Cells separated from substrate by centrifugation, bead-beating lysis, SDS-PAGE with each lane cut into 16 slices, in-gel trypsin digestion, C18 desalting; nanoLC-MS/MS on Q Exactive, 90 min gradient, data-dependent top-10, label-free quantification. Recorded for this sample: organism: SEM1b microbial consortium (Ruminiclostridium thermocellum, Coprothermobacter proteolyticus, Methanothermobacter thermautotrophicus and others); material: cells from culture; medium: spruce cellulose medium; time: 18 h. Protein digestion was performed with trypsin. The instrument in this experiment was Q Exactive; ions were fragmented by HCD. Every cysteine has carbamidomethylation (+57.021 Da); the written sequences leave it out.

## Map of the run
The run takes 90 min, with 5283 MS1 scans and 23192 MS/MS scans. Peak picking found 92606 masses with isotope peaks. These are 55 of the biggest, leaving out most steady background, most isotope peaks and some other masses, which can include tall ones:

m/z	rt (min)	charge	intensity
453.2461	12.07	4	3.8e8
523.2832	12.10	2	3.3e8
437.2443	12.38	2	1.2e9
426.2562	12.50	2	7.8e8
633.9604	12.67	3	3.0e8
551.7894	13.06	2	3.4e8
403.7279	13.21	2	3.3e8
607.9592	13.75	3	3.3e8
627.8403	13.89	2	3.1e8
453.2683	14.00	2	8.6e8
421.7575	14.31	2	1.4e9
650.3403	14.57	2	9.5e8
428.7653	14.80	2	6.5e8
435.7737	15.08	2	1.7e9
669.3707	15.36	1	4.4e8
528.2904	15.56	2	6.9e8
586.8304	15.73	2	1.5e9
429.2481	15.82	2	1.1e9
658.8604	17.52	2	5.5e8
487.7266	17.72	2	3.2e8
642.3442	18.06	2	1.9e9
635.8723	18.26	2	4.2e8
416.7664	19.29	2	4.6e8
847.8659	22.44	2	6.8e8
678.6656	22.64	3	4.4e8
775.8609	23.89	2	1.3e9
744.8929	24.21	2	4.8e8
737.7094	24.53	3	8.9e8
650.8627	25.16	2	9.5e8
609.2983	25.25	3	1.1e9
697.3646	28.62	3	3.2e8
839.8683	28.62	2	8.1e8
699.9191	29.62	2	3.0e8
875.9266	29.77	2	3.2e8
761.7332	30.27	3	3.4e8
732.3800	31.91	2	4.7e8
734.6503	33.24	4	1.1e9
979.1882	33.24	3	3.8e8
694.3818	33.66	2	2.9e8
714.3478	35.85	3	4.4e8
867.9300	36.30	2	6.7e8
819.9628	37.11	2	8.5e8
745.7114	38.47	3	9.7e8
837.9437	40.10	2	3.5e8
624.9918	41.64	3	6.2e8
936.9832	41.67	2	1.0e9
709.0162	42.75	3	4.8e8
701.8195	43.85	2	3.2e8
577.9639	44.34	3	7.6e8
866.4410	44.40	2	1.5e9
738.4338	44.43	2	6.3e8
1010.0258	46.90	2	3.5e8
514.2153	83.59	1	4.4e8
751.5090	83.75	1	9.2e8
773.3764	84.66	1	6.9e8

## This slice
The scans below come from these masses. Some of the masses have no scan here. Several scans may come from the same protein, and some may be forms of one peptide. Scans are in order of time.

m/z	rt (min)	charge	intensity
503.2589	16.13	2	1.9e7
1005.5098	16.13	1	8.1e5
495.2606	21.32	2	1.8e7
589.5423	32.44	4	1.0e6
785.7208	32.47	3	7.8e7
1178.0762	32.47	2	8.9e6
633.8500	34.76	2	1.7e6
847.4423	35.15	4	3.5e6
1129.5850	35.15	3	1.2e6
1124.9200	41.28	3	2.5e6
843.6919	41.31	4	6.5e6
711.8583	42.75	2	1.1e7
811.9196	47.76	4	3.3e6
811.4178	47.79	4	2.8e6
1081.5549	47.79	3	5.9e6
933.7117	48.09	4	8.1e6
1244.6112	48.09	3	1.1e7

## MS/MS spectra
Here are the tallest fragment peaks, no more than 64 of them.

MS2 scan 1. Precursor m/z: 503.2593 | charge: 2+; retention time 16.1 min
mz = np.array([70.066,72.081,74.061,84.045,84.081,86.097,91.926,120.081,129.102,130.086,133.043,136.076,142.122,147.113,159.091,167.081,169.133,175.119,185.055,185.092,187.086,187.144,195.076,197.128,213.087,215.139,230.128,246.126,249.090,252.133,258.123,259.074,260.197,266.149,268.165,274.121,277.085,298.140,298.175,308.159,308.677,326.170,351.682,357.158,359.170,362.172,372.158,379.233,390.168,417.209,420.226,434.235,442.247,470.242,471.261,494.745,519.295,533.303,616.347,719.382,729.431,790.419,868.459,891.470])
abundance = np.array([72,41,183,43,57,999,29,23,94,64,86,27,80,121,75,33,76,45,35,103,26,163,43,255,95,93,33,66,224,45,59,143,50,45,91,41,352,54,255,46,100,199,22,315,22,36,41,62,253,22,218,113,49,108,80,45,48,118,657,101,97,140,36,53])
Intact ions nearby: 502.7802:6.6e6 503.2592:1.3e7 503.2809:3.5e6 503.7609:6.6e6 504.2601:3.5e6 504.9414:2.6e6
Identified fragments:
y(1): 147.11
y(2): 260.20
y(3): 420.23
y(4): 519.30
y(5): 616.35
y(5)^2: 308.68
y(6): 729.43
b(2): 277.09
b(3): 390.17
y(1)-H2O: 129.10
y(1)-NH3: 130.09
b(2)-CH4SO: 213.09
b(2)-H2O: 259.07
b(3)-CH4SO: 326.17
b(3)-H2O: 372.16
a(2): 249.09
a(3): 362.17
prec-CH4SO^2: 471.26
prec-NH3^2: 494.75
int(PV-CO): 169.13
int(PV): 197.13
int(CI-CO): 246.13
int(CI): 274.12
int(PVC): 357.16
int(IPVC): 470.24
imm. P: 70.07
imm. V: 72.08
imm. E-H2O: 84.05
imm. K-NH3: 84.08
imm. L/I: 86.10
imm. C(cam): 133.04
Top candidate: M(ox)EIPVCIK
Confidence: 0.99
From: Aspartokinase (Cthe_1375, A3DF78, Acetivibrio thermocellus)
Likely co-fragmented peptide: ITAWVTGTR (2+, m/z 502.78): y(1) 175.12, b(2) 215.14, y(4) 434.24, y(5) 533.30, y(6) 719.38, y(7) 790.42, y(8) 891.47

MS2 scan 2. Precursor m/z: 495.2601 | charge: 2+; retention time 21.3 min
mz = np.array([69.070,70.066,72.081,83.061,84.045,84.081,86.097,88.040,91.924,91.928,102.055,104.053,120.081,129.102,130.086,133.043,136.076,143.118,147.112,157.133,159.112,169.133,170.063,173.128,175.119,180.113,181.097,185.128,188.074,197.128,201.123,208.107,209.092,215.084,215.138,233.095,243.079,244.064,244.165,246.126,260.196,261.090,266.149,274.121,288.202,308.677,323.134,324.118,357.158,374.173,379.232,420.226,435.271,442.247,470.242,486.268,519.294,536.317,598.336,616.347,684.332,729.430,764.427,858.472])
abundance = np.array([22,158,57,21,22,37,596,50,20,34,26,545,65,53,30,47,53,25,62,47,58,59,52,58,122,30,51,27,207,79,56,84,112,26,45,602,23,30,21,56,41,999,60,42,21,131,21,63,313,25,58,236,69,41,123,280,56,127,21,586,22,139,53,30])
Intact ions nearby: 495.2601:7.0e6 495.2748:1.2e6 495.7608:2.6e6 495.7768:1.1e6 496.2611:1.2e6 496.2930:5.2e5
Against scan 1, the neutral mass is about 16.00 Da lighter. Recurring here: that scan's y(1), y(2), y(3), y(4), y(5), y(5)^2 and y(6). Moved by the same mass: scan 1's b(2) to 261.09, b(3) to 374.17.
Identified fragments:
y(1): 147.11
y(2): 260.20
y(3): 420.23
y(4): 519.29
y(5): 616.35
y(5)^2: 308.68
y(6): 729.43
y(7): 858.47
b(2): 261.09
b(3): 374.17
y(1)-H2O: 129.10
y(1)-NH3: 130.09
b(2)-H2O: 243.08
a(2): 233.10
int(PV-CO): 169.13
int(PV): 197.13
int(CI-CO): 246.13
int(CI): 274.12
int(PVC): 357.16
int(IPVC): 470.24
imm. P: 70.07
imm. V: 72.08
imm. E-H2O: 84.05
imm. K-NH3: 84.08
imm. L/I: 86.10
imm. E: 102.06
imm. M: 104.05
imm. C(cam): 133.04
Top candidate: MEIPVCIK
Confidence: 0.99
From: Aspartokinase (Cthe_1375, A3DF78, Acetivibrio thermocellus)

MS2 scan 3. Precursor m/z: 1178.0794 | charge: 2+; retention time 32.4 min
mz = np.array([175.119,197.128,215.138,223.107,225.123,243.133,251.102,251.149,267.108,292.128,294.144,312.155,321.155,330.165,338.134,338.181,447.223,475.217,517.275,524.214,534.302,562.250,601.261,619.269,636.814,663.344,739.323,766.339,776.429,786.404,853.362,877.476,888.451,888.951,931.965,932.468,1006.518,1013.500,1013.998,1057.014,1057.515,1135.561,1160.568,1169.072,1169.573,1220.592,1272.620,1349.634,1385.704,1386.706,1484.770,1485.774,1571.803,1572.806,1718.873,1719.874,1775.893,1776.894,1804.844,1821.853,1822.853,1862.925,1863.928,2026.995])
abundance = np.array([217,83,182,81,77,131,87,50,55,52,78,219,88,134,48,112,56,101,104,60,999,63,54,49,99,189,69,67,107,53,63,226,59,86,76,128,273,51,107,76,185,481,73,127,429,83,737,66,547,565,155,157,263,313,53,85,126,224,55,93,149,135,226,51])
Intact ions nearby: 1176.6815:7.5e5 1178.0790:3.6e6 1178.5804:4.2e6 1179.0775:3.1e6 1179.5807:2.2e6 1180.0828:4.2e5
Identified fragments:
y(1): 175.12
y(2): 338.18
y(4): 534.30
y(5): 663.34
y(6): 776.43
y(7): 877.48
y(8): 1006.52
y(9): 1135.56
y(10): 1272.62
y(10)^2: 636.81
y(11): 1385.70
y(12): 1484.77
y(13): 1571.80
y(13)^2: 786.40
y(14): 1718.87
y(15): 1775.89
y(15)^2: 888.45
y(16): 1862.93
y(16)^2: 931.97
y(17)^2: 1013.50
y(18)^2: 1057.01
b(2): 243.13
b(3): 330.17
b(11): 1220.59
b(12): 1349.63
b(16): 1821.85
y(2)-NH3: 321.16
y(4)-NH3: 517.28
b(2)-H2O: 225.12
b(3)-H2O: 312.16
b(4)-H2O: 475.22
b(5)-H2O: 562.25
b(6)-H2O: 619.27
b(7)-H2O: 766.34
a(2): 215.14
prec-H2O^2: 1169.07
prec-NH3^2: 1169.57
int(PV): 197.13
int(SY-CO): 223.11
int(SY): 251.10
int(LH): 251.15
int(HE): 267.11
int(SGF): 292.13
int(SYS): 338.13
y(15)^2 isotope: 888.95
y(16)^2 isotope: 932.47
y(17)^2 isotope: 1014.00
y(18)^2 isotope: 1057.52
y(11) isotope: 1386.71
y(12) isotope: 1485.77
y(13) isotope: 1572.81
y(14) isotope: 1719.87
y(15) isotope: 1776.89
b(16) isotope: 1822.85
y(16) isotope: 1863.93
Top candidate: ELSYSGFSVLHEETLEPVYR
Confidence: 0.99
From: Aspartokinase (Cthe_1375, A3DF78, Acetivibrio thermocellus)

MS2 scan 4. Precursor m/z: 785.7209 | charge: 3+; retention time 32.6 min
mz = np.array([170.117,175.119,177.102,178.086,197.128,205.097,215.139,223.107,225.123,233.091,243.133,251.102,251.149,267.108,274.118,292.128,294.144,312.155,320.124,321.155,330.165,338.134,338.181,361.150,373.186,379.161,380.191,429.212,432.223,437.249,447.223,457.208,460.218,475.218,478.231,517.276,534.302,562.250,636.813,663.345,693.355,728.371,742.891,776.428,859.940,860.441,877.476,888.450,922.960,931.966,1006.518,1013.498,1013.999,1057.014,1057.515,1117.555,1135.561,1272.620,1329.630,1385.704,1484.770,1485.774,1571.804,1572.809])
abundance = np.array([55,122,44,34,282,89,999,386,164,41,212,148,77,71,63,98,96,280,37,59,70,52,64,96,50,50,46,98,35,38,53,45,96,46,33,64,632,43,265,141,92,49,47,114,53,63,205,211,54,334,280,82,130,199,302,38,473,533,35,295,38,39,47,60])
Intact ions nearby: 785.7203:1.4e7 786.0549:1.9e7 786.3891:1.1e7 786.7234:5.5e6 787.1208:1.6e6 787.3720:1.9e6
The same neutral mass as scan 3, in a different charge state and at about the same time. Recurring here: scan 3's y(10)^2, y(11), y(12), y(13), y(15)^2, y(16)^2, y(17)^2 and y(18)^2.
Identified fragments:
y(1): 175.12
y(2): 338.18
y(3): 437.25
y(4): 534.30
y(5): 663.35
y(6): 776.43
y(7): 877.48
y(8): 1006.52
y(9): 1135.56
y(10): 1272.62
y(10)^2: 636.81
y(11): 1385.70
y(11)^2: 693.36
y(12): 1484.77
y(12)^2: 742.89
y(13): 1571.80
y(14)^2: 859.94
y(15)^2: 888.45
y(16)^2: 931.97
y(17)^2: 1013.50
y(18)^2: 1057.01
b(2): 243.13
b(3): 330.17
y(2)-NH3: 321.16
y(4)-NH3: 517.28
y(7)-NH3: 860.44
y(9)-H2O: 1117.56
y(16)-H2O^2: 922.96
b(2)-H2O: 225.12
b(3)-H2O: 312.16
b(4)-H2O: 475.22
b(5)-H2O: 562.25
a(2): 215.14
int(GF-CO): 177.10
int(PV): 197.13
int(GF): 205.10
int(SY-CO): 223.11
int(SY-H2O): 233.09
int(SY): 251.10
int(LH): 251.15
int(HE): 267.11
int(SGF-H2O): 274.12
int(SGF): 292.13
int(SYS-H2O): 320.12
int(SYS): 338.13
int(SGFS): 379.16
int(LHE): 380.19
y(17)^2 isotope: 1014.00
y(18)^2 isotope: 1057.52
y(12) isotope: 1485.77
y(13) isotope: 1572.81
Top candidate: ELSYSGFSVLHEETLEPVYR
Confidence: 0.99
From: Aspartokinase (Cthe_1375, A3DF78, Acetivibrio thermocellus)

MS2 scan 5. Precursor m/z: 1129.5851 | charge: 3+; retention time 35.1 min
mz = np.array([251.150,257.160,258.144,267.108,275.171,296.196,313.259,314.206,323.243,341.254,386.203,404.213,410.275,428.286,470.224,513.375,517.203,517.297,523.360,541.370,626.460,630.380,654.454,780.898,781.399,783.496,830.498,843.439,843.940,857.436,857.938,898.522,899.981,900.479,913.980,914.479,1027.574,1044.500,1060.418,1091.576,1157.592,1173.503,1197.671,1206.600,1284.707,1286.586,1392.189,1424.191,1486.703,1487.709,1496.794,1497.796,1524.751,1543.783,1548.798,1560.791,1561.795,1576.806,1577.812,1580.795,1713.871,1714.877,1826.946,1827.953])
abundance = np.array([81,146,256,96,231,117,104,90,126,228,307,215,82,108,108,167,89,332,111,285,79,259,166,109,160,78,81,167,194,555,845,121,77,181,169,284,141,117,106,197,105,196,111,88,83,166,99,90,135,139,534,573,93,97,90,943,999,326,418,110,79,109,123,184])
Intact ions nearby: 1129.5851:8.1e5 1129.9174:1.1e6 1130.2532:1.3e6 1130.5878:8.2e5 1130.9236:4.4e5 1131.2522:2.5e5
Identified fragments:
y(2): 275.17
y(3): 404.21
y(4): 517.30
y(5): 630.38
y(7): 830.50
y(9): 1091.58
y(10): 1206.60
y(14): 1560.79
y(14)^2: 780.90
b(3): 341.25
b(4): 428.29
b(5): 541.37
b(6): 654.45
b(7): 783.50
b(8): 898.52
b(9): 1027.57
b(11): 1197.67
b(12): 1284.71
b(14): 1576.81
b(15): 1713.87
b(15)^2: 857.44
b(16): 1826.95
b(16)^2: 913.98
y(2)-H2O: 257.16
y(2)-NH3: 258.14
y(3)-H2O: 386.20
y(14)-CH4SO: 1496.79
b(3)-H2O: 323.24
b(4)-H2O: 410.28
b(5)-H2O: 523.36
a(3): 313.26
a(5): 513.38
a(6): 626.46
int(HI): 251.15
int(EH): 267.11
int(LSI-H2O): 296.20
int(LSI): 314.21
int(PSGID): 470.22
int(SYEH): 517.20
y(14)^2 isotope: 781.40
b(15)^2 isotope: 857.94
b(16)^2 isotope: 914.48
y(14)-CH4SO isotope: 1497.80
y(14) isotope: 1561.80
b(14) isotope: 1577.81
b(15) isotope: 1714.88
b(16) isotope: 1827.95
Top candidate: KVLSILEDEGLSYEHIPSGIDNM(ox)SIIIEQK
Confidence: 0.99
From: Aspartokinase (Cthe_1375, A3DF78, Acetivibrio thermocellus)

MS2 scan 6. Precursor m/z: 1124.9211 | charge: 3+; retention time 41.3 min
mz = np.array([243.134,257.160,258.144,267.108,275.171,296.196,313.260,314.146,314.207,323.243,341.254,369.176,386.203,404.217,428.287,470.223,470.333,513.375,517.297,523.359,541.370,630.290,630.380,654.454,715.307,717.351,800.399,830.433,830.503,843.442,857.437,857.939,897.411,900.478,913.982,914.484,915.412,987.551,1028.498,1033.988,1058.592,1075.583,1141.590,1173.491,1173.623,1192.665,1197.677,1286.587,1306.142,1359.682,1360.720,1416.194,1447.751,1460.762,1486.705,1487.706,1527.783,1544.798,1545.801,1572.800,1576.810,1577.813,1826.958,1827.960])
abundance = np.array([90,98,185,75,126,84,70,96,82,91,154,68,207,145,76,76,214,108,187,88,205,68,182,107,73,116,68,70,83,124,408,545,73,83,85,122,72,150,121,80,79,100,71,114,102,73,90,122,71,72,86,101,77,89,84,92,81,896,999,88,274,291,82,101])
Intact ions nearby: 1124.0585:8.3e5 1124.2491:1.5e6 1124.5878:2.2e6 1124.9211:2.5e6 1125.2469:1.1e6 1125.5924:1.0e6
Identified fragments:
y(2): 275.17
y(3): 404.22
y(4): 517.30
y(5): 630.38
y(7): 830.50
y(9): 1075.58
y(12): 1360.72
y(14): 1544.80
b(3): 341.25
b(4): 428.29
b(5): 541.37
b(6): 654.45
b(11): 1197.68
b(14): 1576.81
b(15)^2: 857.44
b(16): 1826.96
b(16)^2: 913.98
y(2)-H2O: 257.16
y(2)-NH3: 258.14
y(3)-H2O: 386.20
y(14)-NH3: 1527.78
b(3)-H2O: 323.24
b(5)-H2O: 523.36
b(24)-NH3^2: 1306.14
a(3): 313.26
a(5): 513.38
int(LE): 243.13
int(EH): 267.11
int(LSI-H2O): 296.20
int(LSI): 314.21
int(PSGID): 470.22
b(15)^2 isotope: 857.94
b(16)^2 isotope: 914.48
y(14) isotope: 1545.80
b(14) isotope: 1577.81
b(16) isotope: 1827.96
Top candidate: KVLSILEDEGLSYEHIPSGIDNMSIIIEQK at M+2
Confidence: 0.99
From: Aspartokinase (Cthe_1375, A3DF78, Acetivibrio thermocellus)

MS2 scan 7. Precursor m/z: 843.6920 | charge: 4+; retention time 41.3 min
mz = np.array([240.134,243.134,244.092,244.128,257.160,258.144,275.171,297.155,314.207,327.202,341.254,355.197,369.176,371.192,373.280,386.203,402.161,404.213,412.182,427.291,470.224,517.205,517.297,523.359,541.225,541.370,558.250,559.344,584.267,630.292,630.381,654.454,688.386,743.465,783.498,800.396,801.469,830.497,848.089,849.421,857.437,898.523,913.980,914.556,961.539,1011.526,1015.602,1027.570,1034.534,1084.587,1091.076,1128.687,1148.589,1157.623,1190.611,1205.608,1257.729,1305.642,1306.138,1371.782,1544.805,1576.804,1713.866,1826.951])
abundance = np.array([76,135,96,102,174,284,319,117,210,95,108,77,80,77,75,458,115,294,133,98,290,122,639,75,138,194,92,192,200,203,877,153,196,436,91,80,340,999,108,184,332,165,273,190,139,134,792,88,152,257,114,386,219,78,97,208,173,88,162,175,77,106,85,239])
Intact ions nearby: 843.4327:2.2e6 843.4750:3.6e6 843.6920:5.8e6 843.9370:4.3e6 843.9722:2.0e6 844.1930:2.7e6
Identified fragments:
y(2): 275.17
y(3): 404.21
y(4): 517.30
y(5): 630.38
y(6): 743.47
y(7): 830.50
y(8): 961.54
y(10): 1190.61
y(14): 1544.81
b(3): 341.25
b(5): 541.37
b(6): 654.45
b(7): 783.50
b(8): 898.52
b(9): 1027.57
b(10): 1084.59
b(14): 1576.80
b(15): 1713.87
b(15)^2: 857.44
b(16): 1826.95
b(16)^2: 913.98
b(19)^2: 1034.53
b(20)^2: 1091.08
b(21)^2: 1148.59
b(22)^2: 1205.61
y(2)-H2O: 257.16
y(2)-NH3: 258.14
y(3)-H2O: 386.20
b(5)-H2O: 523.36
b(24)-H2O^2: 1305.64
b(24)-NH3^2: 1306.14
int(LE): 243.13
int(LSI): 314.21
int(IPSG): 355.20
int(IEQ): 371.19
int(LSIL): 427.29
int(PSGID): 470.22
int(SYEH): 517.21
int(PSGIDN): 584.27
Top candidate: KVLSILEDEGLSYEHIPSGIDNMSIIIEQK at M+1
Confidence: 0.99
From: Aspartokinase (Cthe_1375, A3DF78, Acetivibrio thermocellus)

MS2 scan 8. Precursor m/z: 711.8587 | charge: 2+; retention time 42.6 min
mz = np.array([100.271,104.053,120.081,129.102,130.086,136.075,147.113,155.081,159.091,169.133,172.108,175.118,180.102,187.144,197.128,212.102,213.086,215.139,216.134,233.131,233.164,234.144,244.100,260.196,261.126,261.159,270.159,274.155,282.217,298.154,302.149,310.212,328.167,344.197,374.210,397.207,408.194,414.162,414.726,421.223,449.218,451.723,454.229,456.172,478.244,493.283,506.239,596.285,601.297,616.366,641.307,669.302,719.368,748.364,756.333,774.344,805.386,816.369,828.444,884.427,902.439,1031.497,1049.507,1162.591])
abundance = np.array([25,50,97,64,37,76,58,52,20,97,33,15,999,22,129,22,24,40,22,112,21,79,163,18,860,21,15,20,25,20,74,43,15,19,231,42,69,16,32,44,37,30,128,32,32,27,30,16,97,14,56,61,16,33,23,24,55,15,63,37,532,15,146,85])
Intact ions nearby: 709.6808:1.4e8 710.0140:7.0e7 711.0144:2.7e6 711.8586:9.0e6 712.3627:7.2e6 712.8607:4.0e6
Identified fragments:
y(1): 147.11
y(2): 234.14
y(3): 397.21
y(4): 454.23
y(5): 601.30
y(6): 748.36
y(7): 805.39
y(8): 902.44
y(8)^2: 451.72
y(9): 1049.51
y(10): 1162.59
b(2): 261.13
b(3): 374.21
y(1)-H2O: 129.10
y(1)-NH3: 130.09
y(2)-H2O: 216.13
y(8)-H2O: 884.43
y(9)-H2O: 1031.50
b(2)-CH4SO: 197.13
b(3)-CH4SO: 310.21
a(2): 233.13
int(PG): 155.08
int(IF-CO): 233.16
int(IF): 261.16
int(FPG): 302.15
int(M(ox)IF): 408.19
int(FPGF): 449.22
int(PGFFG): 506.24
int(PGFFGY): 669.30
imm. M: 104.05
imm. F: 120.08
imm. Y: 136.08
Top candidate: IM(ox)IFPGFFGYSK
Confidence: 0.99
From: Aspartokinase (Cthe_1375, A3DF78, Acetivibrio thermocellus)

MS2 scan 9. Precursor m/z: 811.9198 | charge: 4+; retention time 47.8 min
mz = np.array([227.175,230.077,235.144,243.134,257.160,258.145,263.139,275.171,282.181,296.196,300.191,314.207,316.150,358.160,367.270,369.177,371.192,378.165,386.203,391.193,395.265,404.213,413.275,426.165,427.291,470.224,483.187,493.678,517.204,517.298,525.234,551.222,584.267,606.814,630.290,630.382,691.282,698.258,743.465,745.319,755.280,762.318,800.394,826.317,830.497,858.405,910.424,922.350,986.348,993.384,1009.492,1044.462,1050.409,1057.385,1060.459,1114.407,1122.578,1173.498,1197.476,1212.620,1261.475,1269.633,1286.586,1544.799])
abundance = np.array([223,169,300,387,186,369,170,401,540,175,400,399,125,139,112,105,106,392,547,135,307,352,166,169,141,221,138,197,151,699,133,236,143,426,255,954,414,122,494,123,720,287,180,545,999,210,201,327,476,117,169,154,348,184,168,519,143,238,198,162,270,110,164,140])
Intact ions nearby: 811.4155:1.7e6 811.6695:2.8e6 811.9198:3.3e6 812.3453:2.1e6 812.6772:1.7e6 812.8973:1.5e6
Identified fragments:
y(2): 275.17
y(3): 404.21
y(4): 517.30
y(5): 630.38
y(6): 743.47
y(7): 830.50
y(14): 1544.80
b(3): 300.19
b(4): 413.28
y(2)-H2O: 257.16
y(2)-NH3: 258.15
y(3)-H2O: 386.20
b(3)-H2O: 282.18
b(4)-H2O: 395.27
int(LSI-H2O): 296.20
int(LSI): 314.21
int(LED): 358.16
int(IEQ): 371.19
int(LSIL): 427.29
int(PSGID): 470.22
int(SYEH): 517.20
int(PSGIDN): 584.27
Top candidate: VLSILEDEGLSYEHIPSGIDNMSIIIEQK at M+2
Confidence: 0.90
From: Aspartokinase (Cthe_1375, A3DF78, Acetivibrio thermocellus)

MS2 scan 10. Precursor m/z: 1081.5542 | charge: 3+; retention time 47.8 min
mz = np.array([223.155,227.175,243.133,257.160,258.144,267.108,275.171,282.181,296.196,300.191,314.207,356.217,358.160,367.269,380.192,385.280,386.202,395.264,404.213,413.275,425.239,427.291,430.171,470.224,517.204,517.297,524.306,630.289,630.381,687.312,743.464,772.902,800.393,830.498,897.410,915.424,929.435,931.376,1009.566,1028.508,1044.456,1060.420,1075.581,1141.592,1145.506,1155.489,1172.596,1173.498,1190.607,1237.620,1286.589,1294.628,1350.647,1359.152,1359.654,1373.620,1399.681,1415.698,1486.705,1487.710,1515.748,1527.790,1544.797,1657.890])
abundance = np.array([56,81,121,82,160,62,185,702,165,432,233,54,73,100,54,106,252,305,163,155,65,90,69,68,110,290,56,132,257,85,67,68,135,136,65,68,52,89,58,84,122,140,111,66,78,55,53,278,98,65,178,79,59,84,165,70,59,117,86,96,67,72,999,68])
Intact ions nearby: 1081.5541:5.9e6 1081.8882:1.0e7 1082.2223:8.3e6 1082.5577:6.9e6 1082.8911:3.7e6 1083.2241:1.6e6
Against scan 5, this peptide measures about 144.09 Da lighter. Shared peaks include scan 5's y(2), y(3), y(4), y(5) and y(7).
Identified fragments:
y(2): 275.17
y(3): 404.21
y(4): 517.30
y(5): 630.38
y(6): 743.46
y(7): 830.50
y(9): 1075.58
y(10): 1190.61
y(14): 1544.80
y(14)^2: 772.90
y(15): 1657.89
y(21)^2: 1172.60
y(23)^2: 1294.63
y(24)^2: 1359.15
y(25)^2: 1415.70
y(27)^2: 1515.75
b(3): 300.19
b(4): 413.28
y(2)-H2O: 257.16
y(2)-NH3: 258.14
y(3)-H2O: 386.20
y(24)-NH3^2: 1350.65
b(3)-H2O: 282.18
b(4)-H2O: 395.26
a(4): 385.28
int(IL): 227.18
int(LE): 243.13
int(EH): 267.11
int(LSI-H2O): 296.20
int(LSI): 314.21
int(ILE): 356.22
int(LED): 358.16
int(EHI): 380.19
int(LSIL): 427.29
int(YEH): 430.17
int(PSGID): 470.22
int(SYEH): 517.20
y(24)^2 isotope: 1359.65
Top candidate: VLSILEDEGLSYEHIPSGIDNMSIIIEQK
Confidence: 0.99
From: Aspartokinase (Cthe_1375, A3DF78, Acetivibrio thermocellus)

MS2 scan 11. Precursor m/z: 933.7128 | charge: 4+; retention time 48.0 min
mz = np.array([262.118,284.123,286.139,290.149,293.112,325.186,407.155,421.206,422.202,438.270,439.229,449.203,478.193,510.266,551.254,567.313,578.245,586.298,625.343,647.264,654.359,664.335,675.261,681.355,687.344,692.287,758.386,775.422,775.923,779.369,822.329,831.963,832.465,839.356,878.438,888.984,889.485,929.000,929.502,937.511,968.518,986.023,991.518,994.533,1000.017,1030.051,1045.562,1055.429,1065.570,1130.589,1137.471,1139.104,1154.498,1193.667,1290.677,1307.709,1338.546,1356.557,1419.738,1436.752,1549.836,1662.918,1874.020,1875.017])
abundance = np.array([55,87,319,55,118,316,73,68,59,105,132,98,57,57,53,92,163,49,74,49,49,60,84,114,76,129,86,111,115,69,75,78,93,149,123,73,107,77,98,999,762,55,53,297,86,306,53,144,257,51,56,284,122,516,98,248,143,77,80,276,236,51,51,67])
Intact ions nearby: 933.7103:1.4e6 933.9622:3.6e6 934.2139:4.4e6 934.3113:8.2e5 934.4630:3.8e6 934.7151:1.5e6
Identified fragments:
y(3): 439.23
y(4): 586.30
y(5): 687.34
y(6): 758.39
y(8): 968.52
y(10): 1193.67
y(11): 1307.71
y(11)^2: 654.36
y(12): 1436.75
y(13): 1549.84
y(13)^2: 775.42
y(14): 1662.92
y(14)^2: 831.96
y(15)^2: 888.98
y(16): 1874.02
y(16)^2: 937.51
y(16)^3: 625.34
y(17)^2: 994.53
y(18)^2: 1030.05
y(19)^2: 1065.57
y(20)^2: 1139.10
b(3): 286.14
b(4): 449.20
b(5): 578.25
b(6): 692.29
b(7): 839.36
b(9): 1055.43
b(10): 1154.50
b(12): 1356.56
y(3)-NH3: 422.20
y(11)-NH3: 1290.68
y(12)-NH3: 1419.74
y(16)-NH3^2: 929.00
y(17)-NH3^2: 986.02
y(20)-NH3^2: 1130.59
b(6)-NH3: 675.26
b(7)-NH3: 822.33
b(10)-NH3: 1137.47
b(12)-H2O: 1338.55
a(4): 421.21
int(NF): 262.12
int(FAA): 290.15
int(YE): 293.11
int(PNI): 325.19
int(YEN): 407.16
int(PNII): 438.27
int(NFTD): 478.19
int(PNIIE): 567.31
int(PNIIEN): 681.36
y(13)^2 isotope: 775.92
y(14)^2 isotope: 832.47
y(15)^2 isotope: 889.49
y(16)-NH3^2 isotope: 929.50
y(16) isotope: 1875.02
Top candidate: ADVYENFTDVDSVFAANPNIIENPKPIATFTYR
Confidence: 0.99
From: Aspartokinase (Cthe_1375, A3DF78, Acetivibrio thermocellus)

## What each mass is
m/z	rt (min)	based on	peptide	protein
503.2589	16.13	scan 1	M(ox)EIPVCIK	Aspartokinase (A3DF78)
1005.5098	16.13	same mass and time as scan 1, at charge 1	M(ox)EIPVCIK	Aspartokinase (A3DF78)
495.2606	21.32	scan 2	MEIPVCIK	Aspartokinase (A3DF78)
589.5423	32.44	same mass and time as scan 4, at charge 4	ELSYSGFSVLHEETLEPVYR	Aspartokinase (A3DF78)
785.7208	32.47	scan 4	ELSYSGFSVLHEETLEPVYR	Aspartokinase (A3DF78)
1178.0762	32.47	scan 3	ELSYSGFSVLHEETLEPVYR	Aspartokinase (A3DF78)
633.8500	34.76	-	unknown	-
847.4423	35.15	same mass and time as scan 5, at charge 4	KVLSILEDEGLSYEHIPSGIDNM(ox)SIIIEQK	Aspartokinase (A3DF78)
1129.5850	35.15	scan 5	KVLSILEDEGLSYEHIPSGIDNM(ox)SIIIEQK	Aspartokinase (A3DF78)
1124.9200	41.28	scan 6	KVLSILEDEGLSYEHIPSGIDNMSIIIEQK at M+2	Aspartokinase (A3DF78)
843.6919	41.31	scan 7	KVLSILEDEGLSYEHIPSGIDNMSIIIEQK at M+1	Aspartokinase (A3DF78)
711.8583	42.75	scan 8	IM(ox)IFPGFFGYSK	Aspartokinase (A3DF78)
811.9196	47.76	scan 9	VLSILEDEGLSYEHIPSGIDNMSIIIEQK at M+2	Aspartokinase (A3DF78)
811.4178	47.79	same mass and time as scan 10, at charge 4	VLSILEDEGLSYEHIPSGIDNMSIIIEQK	Aspartokinase (A3DF78)
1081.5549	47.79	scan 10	VLSILEDEGLSYEHIPSGIDNMSIIIEQK	Aspartokinase (A3DF78)
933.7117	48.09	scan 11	ADVYENFTDVDSVFAANPNIIENPKPIATFTYR	Aspartokinase (A3DF78)
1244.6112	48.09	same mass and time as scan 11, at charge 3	ADVYENFTDVDSVFAANPNIIENPKPIATFTYR	Aspartokinase (A3DF78)

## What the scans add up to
- Scans 1, 2, 3, 4, 5, 6, 7, 8, 9, 10 and 11: 6 peptides of Aspartokinase (Cthe_1375, A3DF78, Acetivibrio thermocellus). These scans cover residues 176-187, 212-244, 248-275 and 326-355 of its 449 residues.